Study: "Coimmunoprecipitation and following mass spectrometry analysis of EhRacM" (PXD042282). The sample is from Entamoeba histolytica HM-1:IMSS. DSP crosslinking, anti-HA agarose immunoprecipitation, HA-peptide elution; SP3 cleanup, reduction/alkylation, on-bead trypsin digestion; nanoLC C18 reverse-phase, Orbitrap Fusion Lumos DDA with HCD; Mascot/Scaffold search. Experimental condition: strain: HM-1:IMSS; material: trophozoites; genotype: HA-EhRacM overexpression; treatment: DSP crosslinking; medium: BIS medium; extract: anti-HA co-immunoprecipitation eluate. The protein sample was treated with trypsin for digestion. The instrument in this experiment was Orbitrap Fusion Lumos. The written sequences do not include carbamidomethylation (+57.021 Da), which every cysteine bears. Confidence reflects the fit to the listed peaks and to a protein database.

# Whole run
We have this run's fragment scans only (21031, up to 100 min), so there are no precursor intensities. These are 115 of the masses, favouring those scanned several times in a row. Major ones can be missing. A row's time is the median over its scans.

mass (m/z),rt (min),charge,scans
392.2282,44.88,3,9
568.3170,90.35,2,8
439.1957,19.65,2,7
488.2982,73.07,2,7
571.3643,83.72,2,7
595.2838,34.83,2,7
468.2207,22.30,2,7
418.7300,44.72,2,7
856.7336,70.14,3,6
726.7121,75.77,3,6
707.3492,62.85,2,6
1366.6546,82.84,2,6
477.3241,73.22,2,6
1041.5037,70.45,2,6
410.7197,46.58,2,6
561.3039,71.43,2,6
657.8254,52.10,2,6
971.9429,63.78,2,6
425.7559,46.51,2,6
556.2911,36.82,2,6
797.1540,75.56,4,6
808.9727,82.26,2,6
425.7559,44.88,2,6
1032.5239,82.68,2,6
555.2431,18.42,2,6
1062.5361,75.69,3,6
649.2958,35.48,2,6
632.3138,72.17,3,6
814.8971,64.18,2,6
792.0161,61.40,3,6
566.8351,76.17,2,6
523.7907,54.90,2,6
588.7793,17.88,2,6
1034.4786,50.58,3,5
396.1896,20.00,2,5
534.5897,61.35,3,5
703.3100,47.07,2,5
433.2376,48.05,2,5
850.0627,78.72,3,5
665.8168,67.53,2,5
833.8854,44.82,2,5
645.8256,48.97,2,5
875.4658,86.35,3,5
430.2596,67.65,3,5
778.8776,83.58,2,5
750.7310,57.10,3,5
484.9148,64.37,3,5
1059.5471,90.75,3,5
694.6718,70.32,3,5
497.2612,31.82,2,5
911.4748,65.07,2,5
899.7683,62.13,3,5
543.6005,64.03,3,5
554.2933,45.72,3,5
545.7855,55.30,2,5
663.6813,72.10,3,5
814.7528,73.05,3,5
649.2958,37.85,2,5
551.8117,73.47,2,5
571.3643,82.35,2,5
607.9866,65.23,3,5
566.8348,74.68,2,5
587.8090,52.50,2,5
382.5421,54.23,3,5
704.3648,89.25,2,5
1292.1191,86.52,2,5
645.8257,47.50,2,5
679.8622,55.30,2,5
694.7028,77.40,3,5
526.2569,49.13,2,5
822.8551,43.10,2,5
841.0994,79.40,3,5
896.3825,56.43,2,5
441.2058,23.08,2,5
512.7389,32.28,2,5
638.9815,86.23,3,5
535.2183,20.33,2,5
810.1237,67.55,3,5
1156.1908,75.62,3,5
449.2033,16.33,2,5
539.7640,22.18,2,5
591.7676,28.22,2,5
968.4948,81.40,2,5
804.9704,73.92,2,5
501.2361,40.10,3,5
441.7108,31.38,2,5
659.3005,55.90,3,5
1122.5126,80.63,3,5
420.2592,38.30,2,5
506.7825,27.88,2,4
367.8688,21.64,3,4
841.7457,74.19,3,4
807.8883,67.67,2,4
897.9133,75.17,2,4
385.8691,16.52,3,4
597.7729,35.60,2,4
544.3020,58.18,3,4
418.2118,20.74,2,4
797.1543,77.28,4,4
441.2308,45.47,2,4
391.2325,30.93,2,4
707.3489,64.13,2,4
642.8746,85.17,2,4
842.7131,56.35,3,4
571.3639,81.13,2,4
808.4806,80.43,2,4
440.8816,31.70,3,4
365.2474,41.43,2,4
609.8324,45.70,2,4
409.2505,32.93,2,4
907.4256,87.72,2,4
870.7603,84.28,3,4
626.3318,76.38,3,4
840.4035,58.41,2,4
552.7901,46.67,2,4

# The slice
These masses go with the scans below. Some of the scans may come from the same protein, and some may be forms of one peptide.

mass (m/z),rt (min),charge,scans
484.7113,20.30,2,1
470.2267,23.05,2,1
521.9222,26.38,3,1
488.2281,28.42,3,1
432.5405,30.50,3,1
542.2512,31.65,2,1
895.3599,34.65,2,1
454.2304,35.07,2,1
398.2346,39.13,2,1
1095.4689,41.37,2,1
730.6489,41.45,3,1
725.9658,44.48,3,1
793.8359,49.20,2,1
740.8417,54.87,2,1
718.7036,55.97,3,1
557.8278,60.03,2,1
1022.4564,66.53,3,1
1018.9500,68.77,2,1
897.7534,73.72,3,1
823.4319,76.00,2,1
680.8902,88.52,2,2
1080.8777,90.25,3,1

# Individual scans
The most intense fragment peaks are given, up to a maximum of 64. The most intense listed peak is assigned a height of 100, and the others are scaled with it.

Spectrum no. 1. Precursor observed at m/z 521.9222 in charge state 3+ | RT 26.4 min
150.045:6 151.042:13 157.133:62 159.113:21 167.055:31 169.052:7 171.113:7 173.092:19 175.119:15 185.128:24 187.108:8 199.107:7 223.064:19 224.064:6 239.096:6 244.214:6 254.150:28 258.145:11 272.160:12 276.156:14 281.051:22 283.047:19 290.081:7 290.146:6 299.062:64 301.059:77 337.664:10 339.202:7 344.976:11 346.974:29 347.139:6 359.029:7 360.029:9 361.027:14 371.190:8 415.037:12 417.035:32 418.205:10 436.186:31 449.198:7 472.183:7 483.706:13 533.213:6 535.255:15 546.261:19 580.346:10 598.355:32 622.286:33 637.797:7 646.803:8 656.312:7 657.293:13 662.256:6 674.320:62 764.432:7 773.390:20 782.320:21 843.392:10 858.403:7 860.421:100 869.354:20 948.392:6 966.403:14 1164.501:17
Assigned peaks: 276.156 (y2), 436.186 (y3), 535.255 (y4), 622.286 (y5), 782.320 (y6), 869.354 (y7), 966.403 (y8), 483.706 (y8^2), 1164.501 (y10), 646.803 (y11^2), 173.092 (b2), 272.160 (b3), 598.355 (b6), 258.145 (y2-18), 948.392 (y8-18), 637.797 (y11-18^2), 254.150 (b3-18), 580.346 (b6-18), 339.202 (b7-18^2), 764.432 (b8-18), 347.139 (internal-CSV)
Rank 1: ATVKPTPSCSVCEK
Probability: 99%
Likely interfering peptide: ALSVQQQDR (2+), giving 175.119 (y1), 185.128 (b2), 290.146 (y2), 418.205 (y3), 546.261 (y4), 674.320 (y5), 773.390 (y6), 860.421 (y7)

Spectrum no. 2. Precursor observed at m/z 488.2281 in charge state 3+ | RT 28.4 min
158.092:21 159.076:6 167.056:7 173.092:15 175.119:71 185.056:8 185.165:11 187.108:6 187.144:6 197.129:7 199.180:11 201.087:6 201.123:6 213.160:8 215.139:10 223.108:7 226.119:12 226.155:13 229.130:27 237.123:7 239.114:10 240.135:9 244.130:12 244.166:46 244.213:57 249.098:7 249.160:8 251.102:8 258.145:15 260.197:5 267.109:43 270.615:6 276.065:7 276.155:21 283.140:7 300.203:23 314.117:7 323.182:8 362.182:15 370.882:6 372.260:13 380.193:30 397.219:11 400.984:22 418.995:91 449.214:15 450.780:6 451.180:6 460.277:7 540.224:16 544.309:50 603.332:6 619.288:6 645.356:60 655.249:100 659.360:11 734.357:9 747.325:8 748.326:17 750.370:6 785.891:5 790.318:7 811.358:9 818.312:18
Assigned peaks: 244.166 (y2), 372.260 (y3), 544.309 (y5), 645.356 (y6), 323.182 (y6^2), 267.109 (b2), 380.193 (b3), 540.224 (b4), 270.615 (b4^2), 655.249 (b5), 818.312 (b6), 226.155 (y2-18), 249.098 (b2-18), 362.182 (b3-18), 451.180 (b7-18^2), 239.114 (a2), 790.318 (a6)
Rank 1: HEICDYTGDKPK
Probability: 99%

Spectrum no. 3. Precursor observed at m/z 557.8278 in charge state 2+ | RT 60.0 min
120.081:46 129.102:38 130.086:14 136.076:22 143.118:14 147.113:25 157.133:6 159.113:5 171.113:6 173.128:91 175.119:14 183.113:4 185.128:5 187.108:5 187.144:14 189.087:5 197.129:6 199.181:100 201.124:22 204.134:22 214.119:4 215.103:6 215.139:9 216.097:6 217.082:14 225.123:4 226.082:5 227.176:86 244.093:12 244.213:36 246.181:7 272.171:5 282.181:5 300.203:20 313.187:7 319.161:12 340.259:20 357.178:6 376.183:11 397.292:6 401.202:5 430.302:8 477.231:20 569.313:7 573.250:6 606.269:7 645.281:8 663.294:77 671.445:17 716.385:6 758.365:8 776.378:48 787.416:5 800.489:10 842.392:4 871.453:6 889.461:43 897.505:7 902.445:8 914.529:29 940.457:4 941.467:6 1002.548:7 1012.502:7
Assigned peaks: 147.113 (y1), 246.181 (y2), 430.302 (y4), 671.445 (y6), 800.489 (y7), 914.529 (y8), 201.124 (b2), 129.102 (y1-18), 130.086 (y1-17), 897.505 (y8-17), 183.113 (b2-18), 173.128 (a2), 313.187 (internal-IQA), 357.178 (internal-LNE)
Rank 1: SLNEIQAIVK
Probability: 99%

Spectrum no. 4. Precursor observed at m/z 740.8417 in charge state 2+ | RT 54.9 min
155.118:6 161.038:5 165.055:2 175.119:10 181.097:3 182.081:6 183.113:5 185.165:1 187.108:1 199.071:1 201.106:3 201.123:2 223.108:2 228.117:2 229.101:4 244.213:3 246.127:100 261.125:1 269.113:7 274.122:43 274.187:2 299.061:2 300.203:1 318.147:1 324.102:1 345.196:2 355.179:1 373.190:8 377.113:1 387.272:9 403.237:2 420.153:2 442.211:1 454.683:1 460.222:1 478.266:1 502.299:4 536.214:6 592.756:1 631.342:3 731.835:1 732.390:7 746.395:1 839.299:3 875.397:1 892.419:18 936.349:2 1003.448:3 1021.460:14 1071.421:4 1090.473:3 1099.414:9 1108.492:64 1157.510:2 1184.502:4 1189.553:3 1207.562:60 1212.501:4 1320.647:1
Assigned peaks: 175.119 (y1), 274.187 (y2), 387.272 (y3), 502.299 (y4), 631.342 (y5), 732.390 (y6), 892.419 (y7), 1021.460 (y8), 1108.492 (y9), 1207.562 (y10), 1320.647 (y11), 274.122 (b2), 373.190 (b3), 460.222 (b4), 875.397 (y7-17), 1003.448 (y8-18), 1189.553 (y10-18), 355.179 (b3-18), 442.211 (b4-18), 246.127 (a2), 345.196 (a3), 731.835 (prec-18^2), 187.108 (internal-VS), 377.113 (internal-SEC)
Rank 1: CIVSECTEDLVR
Probability: 99%

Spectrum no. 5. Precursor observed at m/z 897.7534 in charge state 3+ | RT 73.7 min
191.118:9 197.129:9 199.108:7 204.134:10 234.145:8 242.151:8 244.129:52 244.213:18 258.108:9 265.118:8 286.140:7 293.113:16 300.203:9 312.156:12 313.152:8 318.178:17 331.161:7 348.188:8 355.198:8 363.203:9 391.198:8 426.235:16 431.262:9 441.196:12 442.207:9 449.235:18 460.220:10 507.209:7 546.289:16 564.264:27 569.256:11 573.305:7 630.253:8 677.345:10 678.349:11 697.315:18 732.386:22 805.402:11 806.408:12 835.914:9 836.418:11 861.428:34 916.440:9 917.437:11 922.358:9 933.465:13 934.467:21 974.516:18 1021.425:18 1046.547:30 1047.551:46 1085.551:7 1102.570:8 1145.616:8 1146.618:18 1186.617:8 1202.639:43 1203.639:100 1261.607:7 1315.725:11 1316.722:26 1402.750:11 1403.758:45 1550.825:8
Assigned peaks: 204.134 (y2), 318.178 (y3), 431.262 (y4), 546.289 (y5), 732.386 (y7), 861.428 (y8), 974.516 (y9), 1102.570 (y10), 835.914 (y15^2), 293.113 (b2), 507.209 (b4), 922.358 (b7), 1021.425 (b8), 1085.551 (y10-17), 933.465 (y17-18^2), 265.118 (a2), 312.156 (internal-PVD), 441.196 (internal-PVDE), 569.256 (internal-PVDEQ), 697.315 (internal-PVDEQQ), 836.418 (y15^2+i)
Rank 1: YEVDWDNVPVDEQQIESVDINGK
Probability: 99%
Likely interfering peptide: TAAFSIGVLQQIDTNSK (2+), giving 234.145 (y2), 244.129 (b3), 348.188 (y3), 391.198 (b4), 449.235 (y4), 564.264 (y5), 677.345 (y6), 805.402 (y7), 1046.547 (y9), 1145.616 (y10), 1202.639 (y11), 1315.725 (y12), 1402.750 (y13)

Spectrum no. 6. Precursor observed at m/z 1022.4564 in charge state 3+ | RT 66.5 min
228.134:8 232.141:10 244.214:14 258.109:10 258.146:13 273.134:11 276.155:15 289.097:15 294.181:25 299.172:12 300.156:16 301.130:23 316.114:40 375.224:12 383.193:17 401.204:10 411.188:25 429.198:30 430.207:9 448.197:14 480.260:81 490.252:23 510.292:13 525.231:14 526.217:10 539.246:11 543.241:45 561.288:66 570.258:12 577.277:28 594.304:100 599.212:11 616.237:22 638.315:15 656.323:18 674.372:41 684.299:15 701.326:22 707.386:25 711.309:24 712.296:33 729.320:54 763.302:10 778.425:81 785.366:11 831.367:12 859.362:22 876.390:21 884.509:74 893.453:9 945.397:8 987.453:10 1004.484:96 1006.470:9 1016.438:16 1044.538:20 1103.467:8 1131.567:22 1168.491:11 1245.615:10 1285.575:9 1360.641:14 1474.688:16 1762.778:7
Assigned peaks: 276.155 (y2), 375.224 (y3), 490.252 (y4), 561.288 (y5), 674.372 (y6), 884.509 (y8), 1044.538 (y9), 1131.567 (y10), 1245.615 (y11), 1360.641 (y12), 1474.688 (y13), 1762.778 (y15), 300.156 (b3), 429.198 (b4), 656.323 (b6), 785.366 (b7), 945.397 (b8), 1016.438 (b9), 1103.467 (b10), 258.146 (y2-18), 411.188 (b4-18), 539.246 (b5-18), 638.315 (b6-18), 1285.575 (b12-18), 401.204 (a4), 510.292 (internal-PIIAD)
Rank 1: EGIEQVECASTVCQNDNSCPIIADVEK
Probability: 99%

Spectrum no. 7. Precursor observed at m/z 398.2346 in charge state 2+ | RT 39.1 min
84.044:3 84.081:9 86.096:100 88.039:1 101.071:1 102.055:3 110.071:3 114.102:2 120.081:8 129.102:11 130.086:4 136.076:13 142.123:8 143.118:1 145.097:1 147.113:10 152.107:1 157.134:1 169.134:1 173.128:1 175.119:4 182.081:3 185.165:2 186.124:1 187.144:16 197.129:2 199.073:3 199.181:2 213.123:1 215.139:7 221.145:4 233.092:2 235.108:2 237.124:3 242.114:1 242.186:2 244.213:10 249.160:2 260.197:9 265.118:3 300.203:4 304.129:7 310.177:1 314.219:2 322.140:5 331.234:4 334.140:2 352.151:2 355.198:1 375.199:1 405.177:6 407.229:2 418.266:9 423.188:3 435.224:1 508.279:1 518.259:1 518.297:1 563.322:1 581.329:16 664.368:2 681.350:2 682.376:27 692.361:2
Assigned peaks: 147.113 (y1), 260.197 (y2), 331.234 (y3), 418.266 (y4), 581.329 (y5), 682.376 (y6), 215.139 (b2), 129.102 (y1-18), 130.086 (y1-17), 242.186 (y2-18), 563.322 (y5-18), 664.368 (y6-18), 197.129 (b2-18), 518.259 (b5-18), 187.144 (a2), 237.124 (internal-TY-28), 265.118 (internal-TY), 304.129 (internal-YSA-18), 322.140 (internal-YSA), 334.140 (internal-TYS-18), 352.151 (internal-TYS), 423.188 (internal-TYSA), 435.224 (internal-YSAL), 84.081 (Imm-K-17), 86.096 (Imm-L/I), 136.076 (Imm-Y)
Rank 1: ITYSALK
Probability: 99%

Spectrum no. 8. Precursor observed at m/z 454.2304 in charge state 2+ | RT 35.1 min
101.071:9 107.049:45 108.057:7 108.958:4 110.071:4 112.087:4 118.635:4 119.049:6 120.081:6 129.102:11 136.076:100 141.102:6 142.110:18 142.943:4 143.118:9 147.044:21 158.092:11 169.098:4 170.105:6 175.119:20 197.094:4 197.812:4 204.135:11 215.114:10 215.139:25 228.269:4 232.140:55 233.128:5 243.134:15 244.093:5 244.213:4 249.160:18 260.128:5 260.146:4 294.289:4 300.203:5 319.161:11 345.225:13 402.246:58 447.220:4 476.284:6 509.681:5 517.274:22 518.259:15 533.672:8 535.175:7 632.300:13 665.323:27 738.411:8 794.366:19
Assigned peaks: 204.135 (y2), 319.161 (y3), 447.220 (y4), 518.259 (y5), 665.323 (y6), 794.366 (y7), 243.134 (b2), 129.102 (y1-18), 215.139 (a2), 101.071 (Imm-Q), 120.081 (Imm-F)
Rank 1: IEFAQDGK
Probability: 99%

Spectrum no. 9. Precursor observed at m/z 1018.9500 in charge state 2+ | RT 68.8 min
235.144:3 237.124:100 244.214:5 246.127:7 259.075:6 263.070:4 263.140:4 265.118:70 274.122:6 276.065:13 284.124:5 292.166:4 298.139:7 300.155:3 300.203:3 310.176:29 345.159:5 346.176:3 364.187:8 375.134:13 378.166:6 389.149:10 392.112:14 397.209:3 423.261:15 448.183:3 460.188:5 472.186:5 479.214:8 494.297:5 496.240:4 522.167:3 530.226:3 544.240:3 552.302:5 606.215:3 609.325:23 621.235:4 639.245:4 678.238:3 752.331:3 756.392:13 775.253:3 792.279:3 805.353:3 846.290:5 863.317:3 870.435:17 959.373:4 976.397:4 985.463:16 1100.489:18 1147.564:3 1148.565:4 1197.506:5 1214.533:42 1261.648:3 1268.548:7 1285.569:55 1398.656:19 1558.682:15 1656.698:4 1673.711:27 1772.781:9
Assigned peaks: 310.176 (y2), 423.261 (y3), 552.302 (y4), 609.325 (y5), 756.392 (y6), 870.435 (y7), 985.463 (y8), 1100.489 (y9), 1214.533 (y10), 1285.569 (y11), 1398.656 (y12), 1558.682 (y13), 1673.711 (y14), 1772.781 (y15), 265.118 (b2), 364.187 (b3), 479.214 (b4), 639.245 (b5), 752.331 (b6), 292.166 (y2-18), 1197.506 (y10-17), 1268.548 (y11-17), 1656.698 (y14-17), 346.176 (b3-18), 621.235 (b5-18), 805.353 (b7-18), 237.124 (a2), 235.144 (internal-YV-28), 246.127 (internal-CL-28), 263.140 (internal-YV), 274.122 (internal-CL), 276.065 (internal-DC), 300.155 (internal-GEI), 345.159 (internal-CLA), 375.134 (internal-VDC), 378.166 (internal-YVD), 389.149 (internal-DCL), 448.183 (internal-NFGE), 460.188 (internal-DCLA)
Rank 1: TYVDCLANDDNFGEIYK
Probability: 99%

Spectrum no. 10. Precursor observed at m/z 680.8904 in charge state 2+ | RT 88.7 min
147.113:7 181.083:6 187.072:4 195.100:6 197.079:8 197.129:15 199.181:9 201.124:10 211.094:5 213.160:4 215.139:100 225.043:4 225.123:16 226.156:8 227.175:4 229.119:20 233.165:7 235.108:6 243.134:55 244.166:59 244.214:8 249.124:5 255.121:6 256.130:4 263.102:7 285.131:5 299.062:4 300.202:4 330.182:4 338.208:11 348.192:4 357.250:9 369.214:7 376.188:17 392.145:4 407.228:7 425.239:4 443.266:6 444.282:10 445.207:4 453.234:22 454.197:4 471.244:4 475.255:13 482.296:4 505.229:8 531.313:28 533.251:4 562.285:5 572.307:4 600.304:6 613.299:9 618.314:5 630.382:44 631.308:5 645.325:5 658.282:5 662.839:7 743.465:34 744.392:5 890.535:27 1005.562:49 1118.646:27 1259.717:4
Assigned peaks: 147.113 (y1), 244.166 (y2), 357.250 (y3), 444.282 (y4), 531.313 (y5), 630.382 (y6), 743.465 (y7), 890.535 (y8), 1005.562 (y9), 1118.646 (y10), 243.134 (b2), 471.244 (b4), 618.314 (b5), 226.156 (y2-18), 225.123 (b2-18), 338.208 (b3-18), 453.234 (b4-18), 600.304 (b5-18), 215.139 (a2), 199.181 (internal-LI-28), 201.124 (internal-SL), 213.160 (internal-IV), 227.175 (internal-LI), 229.119 (internal-ID), 235.108 (internal-DF-28), 263.102 (internal-DF), 376.188 (internal-IDF), 475.255 (internal-DFIV)
Rank 1: ELIDFIVSSLPK
Probability: 99%

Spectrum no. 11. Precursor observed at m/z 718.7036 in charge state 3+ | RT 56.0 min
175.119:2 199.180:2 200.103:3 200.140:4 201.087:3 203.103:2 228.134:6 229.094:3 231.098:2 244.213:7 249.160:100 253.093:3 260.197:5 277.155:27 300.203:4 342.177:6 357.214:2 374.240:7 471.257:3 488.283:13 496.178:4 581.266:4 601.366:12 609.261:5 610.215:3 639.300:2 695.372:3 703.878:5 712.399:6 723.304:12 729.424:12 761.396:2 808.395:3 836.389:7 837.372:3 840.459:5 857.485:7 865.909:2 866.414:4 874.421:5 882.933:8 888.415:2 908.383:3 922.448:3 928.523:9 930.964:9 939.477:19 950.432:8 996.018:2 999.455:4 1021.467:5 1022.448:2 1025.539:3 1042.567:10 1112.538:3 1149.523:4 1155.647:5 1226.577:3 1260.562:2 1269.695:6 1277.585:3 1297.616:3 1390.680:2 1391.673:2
Assigned peaks: 260.197 (y2), 374.240 (y3), 488.283 (y4), 601.366 (y5), 729.424 (y6), 857.485 (y7), 928.523 (y8), 1042.567 (y9), 1155.647 (y10), 1269.695 (y11), 703.878 (y12^2), 761.396 (y13^2), 882.933 (y15^2), 939.477 (y16^2), 996.018 (y17^2), 277.155 (b2), 999.455 (b8), 1112.538 (b9), 1226.577 (b10), 1297.616 (b11), 357.214 (y3-17), 471.257 (y4-17), 712.399 (y6-17), 840.459 (y7-17), 1025.539 (y9-17), 874.421 (y15-17^2), 930.964 (y16-17^2), 249.160 (a2), 200.103 (internal-AQ), 200.140 (internal-IN-28), 228.134 (internal-IN), 229.094 (internal-NN), 253.093 (internal-DH), 342.177 (internal-NLN), 496.178 (internal-NEDH)
Rank 1: YIINEDHNLNAQQLNNIK
Probability: 99%

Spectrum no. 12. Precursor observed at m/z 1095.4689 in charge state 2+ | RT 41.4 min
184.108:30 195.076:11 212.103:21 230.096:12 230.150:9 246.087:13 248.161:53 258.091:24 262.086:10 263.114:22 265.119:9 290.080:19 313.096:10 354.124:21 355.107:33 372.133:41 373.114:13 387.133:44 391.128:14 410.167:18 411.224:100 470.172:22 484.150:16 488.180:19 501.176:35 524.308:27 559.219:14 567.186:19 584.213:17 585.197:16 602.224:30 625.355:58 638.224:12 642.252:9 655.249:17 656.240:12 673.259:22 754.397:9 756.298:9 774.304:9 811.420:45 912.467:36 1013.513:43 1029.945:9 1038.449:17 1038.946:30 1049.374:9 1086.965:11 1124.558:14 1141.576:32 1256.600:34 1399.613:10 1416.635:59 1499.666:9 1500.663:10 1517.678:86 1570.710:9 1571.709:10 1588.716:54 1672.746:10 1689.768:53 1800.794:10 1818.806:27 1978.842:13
Assigned peaks: 248.161 (y2), 411.224 (y3), 524.308 (y4), 625.355 (y5), 754.397 (y6), 811.420 (y7), 912.467 (y8), 1013.513 (y9), 1141.576 (y10), 1256.600 (y11), 1416.635 (y12), 1517.678 (y13), 1588.716 (y14), 1689.768 (y15), 1818.806 (y16), 1978.842 (y17), 1038.449 (y18^2), 212.103 (b2), 372.133 (b3), 501.176 (b4), 602.224 (b5), 673.259 (b6), 774.304 (b7), 1049.374 (b9), 230.150 (y2-18), 1399.613 (y12-17), 1499.666 (y13-18), 1500.663 (y13-17), 1570.710 (y14-18), 1672.746 (y15-17), 1800.794 (y16-18), 195.076 (b2-17), 354.124 (b3-18), 355.107 (b3-17), 484.150 (b4-17), 584.213 (b5-18), 585.197 (b5-17), 655.249 (b6-18), 656.240 (b6-17), 756.298 (b7-18), 184.108 (a2), 1086.965 (prec-17^2), 230.096 (internal-PC-28), 258.091 (internal-PC), 262.086 (internal-TC), 265.119 (internal-YT), 290.080 (internal-CE), 387.133 (internal-PCE), 391.128 (internal-CET), 488.180 (internal-PCET), 559.219 (internal-PCETA), 1038.946 (y18^2+i), 1571.709 (y14-18+i)
Rank 1: NPCETATCDQTTGETIYTK
Probability: 99%

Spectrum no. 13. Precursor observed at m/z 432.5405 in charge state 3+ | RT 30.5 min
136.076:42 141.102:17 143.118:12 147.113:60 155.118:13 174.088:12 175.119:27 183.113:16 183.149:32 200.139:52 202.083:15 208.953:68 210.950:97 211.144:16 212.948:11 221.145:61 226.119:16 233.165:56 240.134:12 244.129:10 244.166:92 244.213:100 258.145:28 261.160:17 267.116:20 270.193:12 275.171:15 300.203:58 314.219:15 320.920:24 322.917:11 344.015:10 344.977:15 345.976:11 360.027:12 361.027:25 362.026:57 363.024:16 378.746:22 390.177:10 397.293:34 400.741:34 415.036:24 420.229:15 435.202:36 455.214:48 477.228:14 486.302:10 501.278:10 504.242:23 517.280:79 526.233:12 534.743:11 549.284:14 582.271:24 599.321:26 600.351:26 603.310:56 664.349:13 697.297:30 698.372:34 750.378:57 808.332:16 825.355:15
Assigned peaks: 147.113 (y1), 275.171 (y2), 435.202 (y3), 582.271 (y4), 697.297 (y5), 825.355 (y6), 477.228 (y7^2), 534.743 (y8^2), 599.321 (b5), 258.145 (y2-17), 808.332 (y6-17), 526.233 (y8-17^2), 200.139 (a2)
Rank 1: NLDKQDFCQK
Probability: 99%

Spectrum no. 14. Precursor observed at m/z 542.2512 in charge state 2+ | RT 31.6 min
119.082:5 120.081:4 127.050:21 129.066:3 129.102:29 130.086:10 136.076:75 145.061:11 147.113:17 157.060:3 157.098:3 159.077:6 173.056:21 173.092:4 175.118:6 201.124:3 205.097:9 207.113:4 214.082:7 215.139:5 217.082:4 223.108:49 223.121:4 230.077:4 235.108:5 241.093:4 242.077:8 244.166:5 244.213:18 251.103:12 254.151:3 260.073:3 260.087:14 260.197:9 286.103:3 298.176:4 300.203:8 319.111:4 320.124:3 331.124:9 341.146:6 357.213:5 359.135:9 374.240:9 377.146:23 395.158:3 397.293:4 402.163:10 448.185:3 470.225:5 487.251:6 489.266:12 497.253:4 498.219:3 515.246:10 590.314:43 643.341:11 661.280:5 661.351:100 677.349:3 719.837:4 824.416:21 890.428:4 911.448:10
Assigned peaks: 147.113 (y1), 260.197 (y2), 374.240 (y3), 489.266 (y4), 590.314 (y5), 661.351 (y6), 824.416 (y7), 911.448 (y8), 173.056 (b2), 260.087 (b3), 129.102 (y1-18), 130.086 (y1-17), 357.213 (y3-17), 643.341 (y6-18), 242.077 (b3-18), 145.061 (a2), 173.092 (internal-AT), 207.113 (internal-YA-28), 217.082 (internal-TD), 223.108 (internal-SY-28), 230.077 (internal-DN), 235.108 (internal-YA), 251.103 (internal-SY), 331.124 (internal-TDN), 402.163 (internal-ATDN), 136.076 (Imm-Y)
Rank 1: GDSYATDNIK
Probability: 99%

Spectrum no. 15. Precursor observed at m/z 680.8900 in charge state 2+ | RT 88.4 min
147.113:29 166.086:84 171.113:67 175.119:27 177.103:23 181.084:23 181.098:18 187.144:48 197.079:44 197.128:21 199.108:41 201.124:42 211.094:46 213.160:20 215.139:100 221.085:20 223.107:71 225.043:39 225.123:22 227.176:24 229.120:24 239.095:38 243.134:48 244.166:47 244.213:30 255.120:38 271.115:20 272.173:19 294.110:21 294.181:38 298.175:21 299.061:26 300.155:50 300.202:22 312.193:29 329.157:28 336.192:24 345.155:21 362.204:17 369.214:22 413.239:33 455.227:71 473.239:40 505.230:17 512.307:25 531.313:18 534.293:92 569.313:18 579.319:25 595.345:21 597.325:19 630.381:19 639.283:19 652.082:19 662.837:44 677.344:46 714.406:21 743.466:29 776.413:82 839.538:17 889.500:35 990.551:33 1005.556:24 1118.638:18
Same precursor as scan 10 and at about the same time. The peaks in common include scan 10's b2, y1, y2, y5, y6, y7, y9 and y10.
Assigned peaks: 147.113 (y1), 244.166 (y2), 531.313 (y5), 630.381 (y6), 743.466 (y7), 1005.556 (y9), 1118.638 (y10), 243.134 (b2), 225.123 (b2-18), 215.139 (a2)
Rank 1: ELIDFIVSSLPK
Probability: 99%

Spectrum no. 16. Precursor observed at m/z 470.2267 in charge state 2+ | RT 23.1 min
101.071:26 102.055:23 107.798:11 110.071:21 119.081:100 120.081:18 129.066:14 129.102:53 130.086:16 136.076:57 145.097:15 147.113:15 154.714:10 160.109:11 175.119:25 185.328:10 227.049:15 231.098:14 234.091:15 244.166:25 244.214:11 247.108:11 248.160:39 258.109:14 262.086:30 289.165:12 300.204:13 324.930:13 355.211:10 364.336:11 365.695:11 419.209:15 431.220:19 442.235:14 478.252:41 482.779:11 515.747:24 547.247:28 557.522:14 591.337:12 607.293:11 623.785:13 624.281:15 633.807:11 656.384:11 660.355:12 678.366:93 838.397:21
Assigned peaks: 147.113 (y1), 248.160 (y2), 478.252 (y4), 591.337 (y5), 678.366 (y6), 838.397 (y7), 262.086 (b2), 129.102 (y1-18), 130.086 (y1-17), 660.355 (y6-18), 234.091 (a2), 102.055 (Imm-E)
Rank 1: TCSLTETK
Probability: 99%

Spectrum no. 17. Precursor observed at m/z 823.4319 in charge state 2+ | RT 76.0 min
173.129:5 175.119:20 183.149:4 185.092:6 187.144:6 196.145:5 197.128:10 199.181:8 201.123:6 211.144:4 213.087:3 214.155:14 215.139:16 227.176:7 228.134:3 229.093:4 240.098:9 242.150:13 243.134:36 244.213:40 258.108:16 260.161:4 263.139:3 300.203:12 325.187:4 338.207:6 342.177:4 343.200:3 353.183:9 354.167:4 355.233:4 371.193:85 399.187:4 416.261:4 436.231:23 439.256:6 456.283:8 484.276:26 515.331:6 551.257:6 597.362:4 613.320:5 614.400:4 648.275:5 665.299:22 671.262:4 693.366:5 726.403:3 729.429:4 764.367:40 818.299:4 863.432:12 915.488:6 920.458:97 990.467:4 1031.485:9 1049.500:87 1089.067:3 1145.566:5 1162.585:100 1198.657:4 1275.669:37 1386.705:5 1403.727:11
Assigned peaks: 175.119 (y1), 436.231 (y3), 551.257 (y4), 665.299 (y5), 764.367 (y6), 863.432 (y7), 920.458 (y8), 1049.500 (y9), 1162.585 (y10), 1275.669 (y11), 1403.727 (y12), 243.134 (b2), 371.193 (b3), 484.276 (b4), 597.362 (b5), 726.403 (b6), 648.275 (y5-17), 1031.485 (y9-18), 1145.566 (y10-17), 1386.705 (y12-17), 693.366 (y12-18^2), 353.183 (b3-18), 354.167 (b3-17), 215.139 (a2), 343.200 (a3), 456.283 (a4), 199.181 (internal-IL-28), 214.155 (internal-QI-28), 227.176 (internal-IL), 240.098 (internal-EQ-18), 242.150 (internal-QI), 258.108 (internal-EQ), 355.233 (internal-QIL)
Rank 1: IEQILEGVVNDFNR
Probability: 99%

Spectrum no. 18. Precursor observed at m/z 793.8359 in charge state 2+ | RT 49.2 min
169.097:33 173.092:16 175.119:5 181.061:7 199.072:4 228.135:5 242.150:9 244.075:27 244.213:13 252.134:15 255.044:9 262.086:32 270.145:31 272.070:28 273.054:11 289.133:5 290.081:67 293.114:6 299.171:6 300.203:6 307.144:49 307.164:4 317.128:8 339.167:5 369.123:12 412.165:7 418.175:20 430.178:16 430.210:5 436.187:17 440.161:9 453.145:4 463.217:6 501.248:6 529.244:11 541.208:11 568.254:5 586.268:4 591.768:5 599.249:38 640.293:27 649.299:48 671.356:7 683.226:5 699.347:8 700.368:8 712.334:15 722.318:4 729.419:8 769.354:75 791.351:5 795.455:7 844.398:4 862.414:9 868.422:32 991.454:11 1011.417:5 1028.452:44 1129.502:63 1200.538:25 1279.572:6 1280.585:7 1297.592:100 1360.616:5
Assigned peaks: 307.144 (y2), 436.187 (y3), 599.249 (y4), 712.334 (y5), 769.354 (y6), 868.422 (y7), 1028.452 (y8), 1129.502 (y9), 1200.538 (y10), 1297.592 (y11), 649.299 (y11^2), 290.081 (b2), 289.133 (y2-18), 418.175 (y3-18), 591.768 (y10-18^2), 1279.572 (y11-18), 640.293 (y11-18^2), 272.070 (b2-18), 369.123 (b3-18), 440.161 (b4-18), 541.208 (b5-18), 262.086 (a2), 169.097 (internal-PA), 173.092 (internal-AT), 252.134 (internal-PAT-18), 270.145 (internal-PAT), 293.114 (internal-YE), 317.128 (internal-CVG), 430.178 (internal-CPAT), 430.210 (internal-CVGL), 453.145 (internal-YEC), 463.217 (internal-GLYE), 529.244 (internal-PATCV), 586.268 (internal-PATCVG), 1280.585 (y11-18+i)
Rank 1: ECPATCVGLYECK
Probability: 99%

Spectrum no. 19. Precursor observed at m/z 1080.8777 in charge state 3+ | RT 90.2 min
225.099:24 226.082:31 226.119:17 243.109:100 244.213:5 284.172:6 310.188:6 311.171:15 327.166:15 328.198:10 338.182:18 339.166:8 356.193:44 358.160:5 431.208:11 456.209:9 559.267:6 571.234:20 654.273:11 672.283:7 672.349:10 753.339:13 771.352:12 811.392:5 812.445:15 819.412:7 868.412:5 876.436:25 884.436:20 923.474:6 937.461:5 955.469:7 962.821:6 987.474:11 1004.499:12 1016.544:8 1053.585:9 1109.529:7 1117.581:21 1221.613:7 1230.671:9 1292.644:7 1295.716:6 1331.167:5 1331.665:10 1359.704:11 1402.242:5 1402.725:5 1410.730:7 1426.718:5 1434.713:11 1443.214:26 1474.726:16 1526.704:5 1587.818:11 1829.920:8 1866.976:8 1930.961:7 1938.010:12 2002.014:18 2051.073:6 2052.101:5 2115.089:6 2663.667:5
Assigned peaks: 284.172 (y2), 431.208 (y3), 559.267 (y4), 672.349 (y5), 819.412 (y6), 876.436 (y7), 1004.499 (y8), 1117.581 (y9), 1230.671 (y10), 1359.704 (y11), 1474.726 (y12), 1587.818 (y13), 1829.920 (y15), 1930.961 (y16), 2002.014 (y17), 2115.089 (y18), 1443.214 (y25^2), 243.109 (b2), 356.193 (b3), 811.392 (b7), 812.445 (y7-64), 987.474 (y8-17), 1053.585 (y9-64), 1295.716 (y11-64), 1410.730 (y12-64), 1866.976 (y16-64), 1938.010 (y17-64), 1434.713 (y25-17^2), 225.099 (b2-18), 226.082 (b2-17), 338.182 (b3-18), 339.166 (b3-17), 1221.613 (b11-18), 1292.644 (b12-18), 328.198 (a3), 226.119 (internal-PQ), 327.166 (internal-PQT), 358.160 (internal-LDE), 456.209 (internal-PQTE), 571.234 (internal-PQTED), 672.283 (internal-PQTEDT)
Rank 1: QNIPQTEDTVIATNQLDELLQGFLQM[Oxidation]HK
Probability: 99%

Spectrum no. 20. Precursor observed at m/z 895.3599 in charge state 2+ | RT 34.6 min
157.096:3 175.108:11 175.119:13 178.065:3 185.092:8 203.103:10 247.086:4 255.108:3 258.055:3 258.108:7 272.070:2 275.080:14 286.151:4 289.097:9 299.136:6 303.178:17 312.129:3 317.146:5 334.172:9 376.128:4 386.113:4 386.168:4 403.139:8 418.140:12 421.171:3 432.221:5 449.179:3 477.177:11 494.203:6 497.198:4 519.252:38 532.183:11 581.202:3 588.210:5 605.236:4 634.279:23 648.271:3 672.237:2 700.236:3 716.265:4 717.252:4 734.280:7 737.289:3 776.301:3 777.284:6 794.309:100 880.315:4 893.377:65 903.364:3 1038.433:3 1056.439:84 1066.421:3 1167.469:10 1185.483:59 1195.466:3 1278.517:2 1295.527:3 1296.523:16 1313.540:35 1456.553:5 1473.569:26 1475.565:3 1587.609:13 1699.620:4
Assigned peaks: 175.119 (y1), 303.178 (y2), 432.221 (y3), 519.252 (y4), 634.279 (y5), 794.309 (y6), 893.377 (y7), 1056.439 (y8), 1185.483 (y9), 1313.540 (y10), 1473.569 (y11), 737.289 (y11^2), 1587.609 (y12), 203.103 (b2), 317.146 (b3), 477.177 (b4), 605.236 (b5), 734.280 (b6), 286.151 (y2-17), 776.301 (y6-18), 777.284 (y6-17), 1038.433 (y8-18), 1167.469 (y9-18), 1295.527 (y10-18), 1296.523 (y10-17), 648.271 (y10-18^2), 1456.553 (y11-17), 185.092 (b2-18), 299.136 (b3-18), 588.210 (b5-17), 716.265 (b6-18), 717.252 (b6-17), 880.315 (b7-17), 175.108 (a2), 449.179 (a4), 247.086 (internal-NC-28), 258.108 (internal-QE), 275.080 (internal-NC), 289.097 (internal-CQ), 376.128 (internal-TNC), 403.139 (internal-NCQ), 418.140 (internal-CQE), 421.171 (internal-QEY), 532.183 (internal-NCQE), 581.202 (internal-CQEY)
Rank 1: TTNCQEYVCDSEQR
Probability: 99%

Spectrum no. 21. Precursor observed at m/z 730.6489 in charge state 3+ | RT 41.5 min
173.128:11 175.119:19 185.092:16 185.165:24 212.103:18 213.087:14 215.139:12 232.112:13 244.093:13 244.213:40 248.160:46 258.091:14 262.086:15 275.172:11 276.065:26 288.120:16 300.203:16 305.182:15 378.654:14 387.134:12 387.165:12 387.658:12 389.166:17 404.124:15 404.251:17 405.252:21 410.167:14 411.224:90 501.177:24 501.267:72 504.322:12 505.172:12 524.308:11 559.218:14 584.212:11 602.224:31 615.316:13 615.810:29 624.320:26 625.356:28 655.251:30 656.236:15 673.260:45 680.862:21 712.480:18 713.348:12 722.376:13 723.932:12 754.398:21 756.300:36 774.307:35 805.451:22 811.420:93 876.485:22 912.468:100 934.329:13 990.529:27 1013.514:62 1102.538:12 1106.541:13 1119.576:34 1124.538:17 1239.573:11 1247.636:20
Same neutral mass as scan 12, at another charge and at about the same time. Shared peaks include that scan's y2, y3, y4, y5, y6, y7, y8 and y9.
Assigned peaks: 248.160 (y2), 411.224 (y3), 524.308 (y4), 625.356 (y5), 754.398 (y6), 811.420 (y7), 912.468 (y8), 1013.514 (y9), 212.103 (b2), 501.177 (b4), 602.224 (b5), 673.260 (b6), 774.307 (b7), 1124.538 (y10-17), 1239.573 (y11-17), 584.212 (b5-18), 655.251 (b6-18), 656.236 (b6-17), 756.300 (b7-18), 215.139 (internal-TI), 244.093 (internal-DQ), 258.091 (internal-PC), 262.086 (internal-TC), 276.065 (internal-CD), 288.120 (internal-TGE), 387.134 (internal-PCE), 389.166 (internal-TTGE), 404.124 (internal-CDQ), 505.172 (internal-TCDQ), 559.218 (internal-PCETA)
Rank 1: NPCETATCDQTTGETIYTK
Probability: 98%

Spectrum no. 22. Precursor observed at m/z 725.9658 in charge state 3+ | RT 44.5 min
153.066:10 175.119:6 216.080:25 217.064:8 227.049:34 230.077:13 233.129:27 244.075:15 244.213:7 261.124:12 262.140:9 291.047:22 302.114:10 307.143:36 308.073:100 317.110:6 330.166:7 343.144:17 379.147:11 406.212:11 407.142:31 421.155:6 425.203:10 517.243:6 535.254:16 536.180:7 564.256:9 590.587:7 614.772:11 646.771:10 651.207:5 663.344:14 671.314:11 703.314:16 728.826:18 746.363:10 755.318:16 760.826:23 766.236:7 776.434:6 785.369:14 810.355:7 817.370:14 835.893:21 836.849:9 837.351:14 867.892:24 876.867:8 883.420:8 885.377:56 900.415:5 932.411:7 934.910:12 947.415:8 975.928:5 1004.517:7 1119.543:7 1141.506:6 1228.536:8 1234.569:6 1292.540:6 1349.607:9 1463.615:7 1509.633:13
Assigned peaks: 307.143 (y2), 406.212 (y3), 535.254 (y4), 663.344 (y5), 776.434 (y6), 1004.517 (y8), 1119.543 (y9), 1234.569 (y10), 1349.607 (y11), 1509.633 (y12), 755.318 (y12^2), 836.849 (y13^2), 885.377 (y14^2), 590.587 (y14^3), 934.910 (y15^2), 308.073 (b2), 407.142 (b3), 517.243 (y4-18), 876.867 (y14-17^2), 244.075 (b2-64), 343.144 (b3-64), 379.147 (a3), 230.077 (internal-DN), 233.129 (internal-PY-28), 261.124 (internal-PY), 421.155 (internal-PYC), 536.180 (internal-PYCD), 651.207 (internal-PYCDD), 766.236 (internal-PYCDDD), 837.351 (y13^2+i)
Rank 1: CM[Oxidation]VPYCDDDNNLKEVCK
Probability: 99%

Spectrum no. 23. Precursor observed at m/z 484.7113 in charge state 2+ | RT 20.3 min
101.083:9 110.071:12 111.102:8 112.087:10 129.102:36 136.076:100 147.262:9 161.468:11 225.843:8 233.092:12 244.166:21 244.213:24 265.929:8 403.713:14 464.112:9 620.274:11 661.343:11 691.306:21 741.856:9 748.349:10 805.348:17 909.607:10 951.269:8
Assigned peaks: 244.166 (y2), 620.274 (y5), 691.306 (y6), 805.348 (y7), 129.102 (y1-18), 136.076 (Imm-Y)
Rank 1: YNASCEPK
Probability: 99%

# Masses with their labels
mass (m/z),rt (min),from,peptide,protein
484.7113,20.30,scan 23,YNASCEPK,hgl2
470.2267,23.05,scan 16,TCSLTETK,hgl2
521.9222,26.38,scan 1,ATVKPTPSCSVCEK,hgl2
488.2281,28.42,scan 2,HEICDYTGDKPK,hgl2
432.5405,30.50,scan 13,NLDKQDFCQK,hgl2
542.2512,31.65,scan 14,GDSYATDNIK,hgl2
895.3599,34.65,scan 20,TTNCQEYVCDSEQR,hgl2
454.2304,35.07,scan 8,IEFAQDGK,hgl2
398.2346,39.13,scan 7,ITYSALK,hgl2
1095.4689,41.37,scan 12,NPCETATCDQTTGETIYTK,hgl2
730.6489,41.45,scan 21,NPCETATCDQTTGETIYTK,hgl2
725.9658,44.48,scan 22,CM[Oxidation]VPYCDDDNNLKEVCK,hgl2
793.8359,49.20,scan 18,ECPATCVGLYECK,hgl2
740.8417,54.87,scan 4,CIVSECTEDLVR,hgl2
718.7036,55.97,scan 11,YIINEDHNLNAQQLNNIK,hgl2
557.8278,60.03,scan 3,SLNEIQAIVK,SPRY domain-containing protein (C4M4Y5)
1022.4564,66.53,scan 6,EGIEQVECASTVCQNDNSCPIIADVEK,hgl2
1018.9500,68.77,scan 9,TYVDCLANDDNFGEIYK,hgl2
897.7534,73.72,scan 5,YEVDWDNVPVDEQQIESVDINGK,hgl2
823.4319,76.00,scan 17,IEQILEGVVNDFNR,SPRY domain-containing protein (C4M4Y5)
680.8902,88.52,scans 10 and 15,ELIDFIVSSLPK,SPRY domain-containing protein (C4M4Y5)
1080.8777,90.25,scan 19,QNIPQTEDTVIATNQLDELLQGFLQM[Oxidation]HK,SPRY domain-containing protein (C4M4Y5)

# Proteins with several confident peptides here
- Scans 1, 2, 4, 5, 6, 7, 8, 9, 11, 12, 13, 14, 16, 18, 20, 21, 22 and 23: 17 peptides of Galactose/N-acetyl-D-galactosamine lectin heavy subunit 2 (hgl2, P23502). These scans cover residues 81-108, 117-139, 256-265, 347-353, 439-451, 461-468, 471-487, 529-542, 620-643, 670-677, 793-806, 847-863, 918-925, 1010-1036 and 1123-1141 of its 1286 residues.
- Scans 3, 10, 15, 17 and 19: 4 peptides of SPRY domain-containing protein (EHI_119370, C4M4Y5). These scans cover residues 62-89, 95-108, 252-261 and 360-371 of its 538 residues.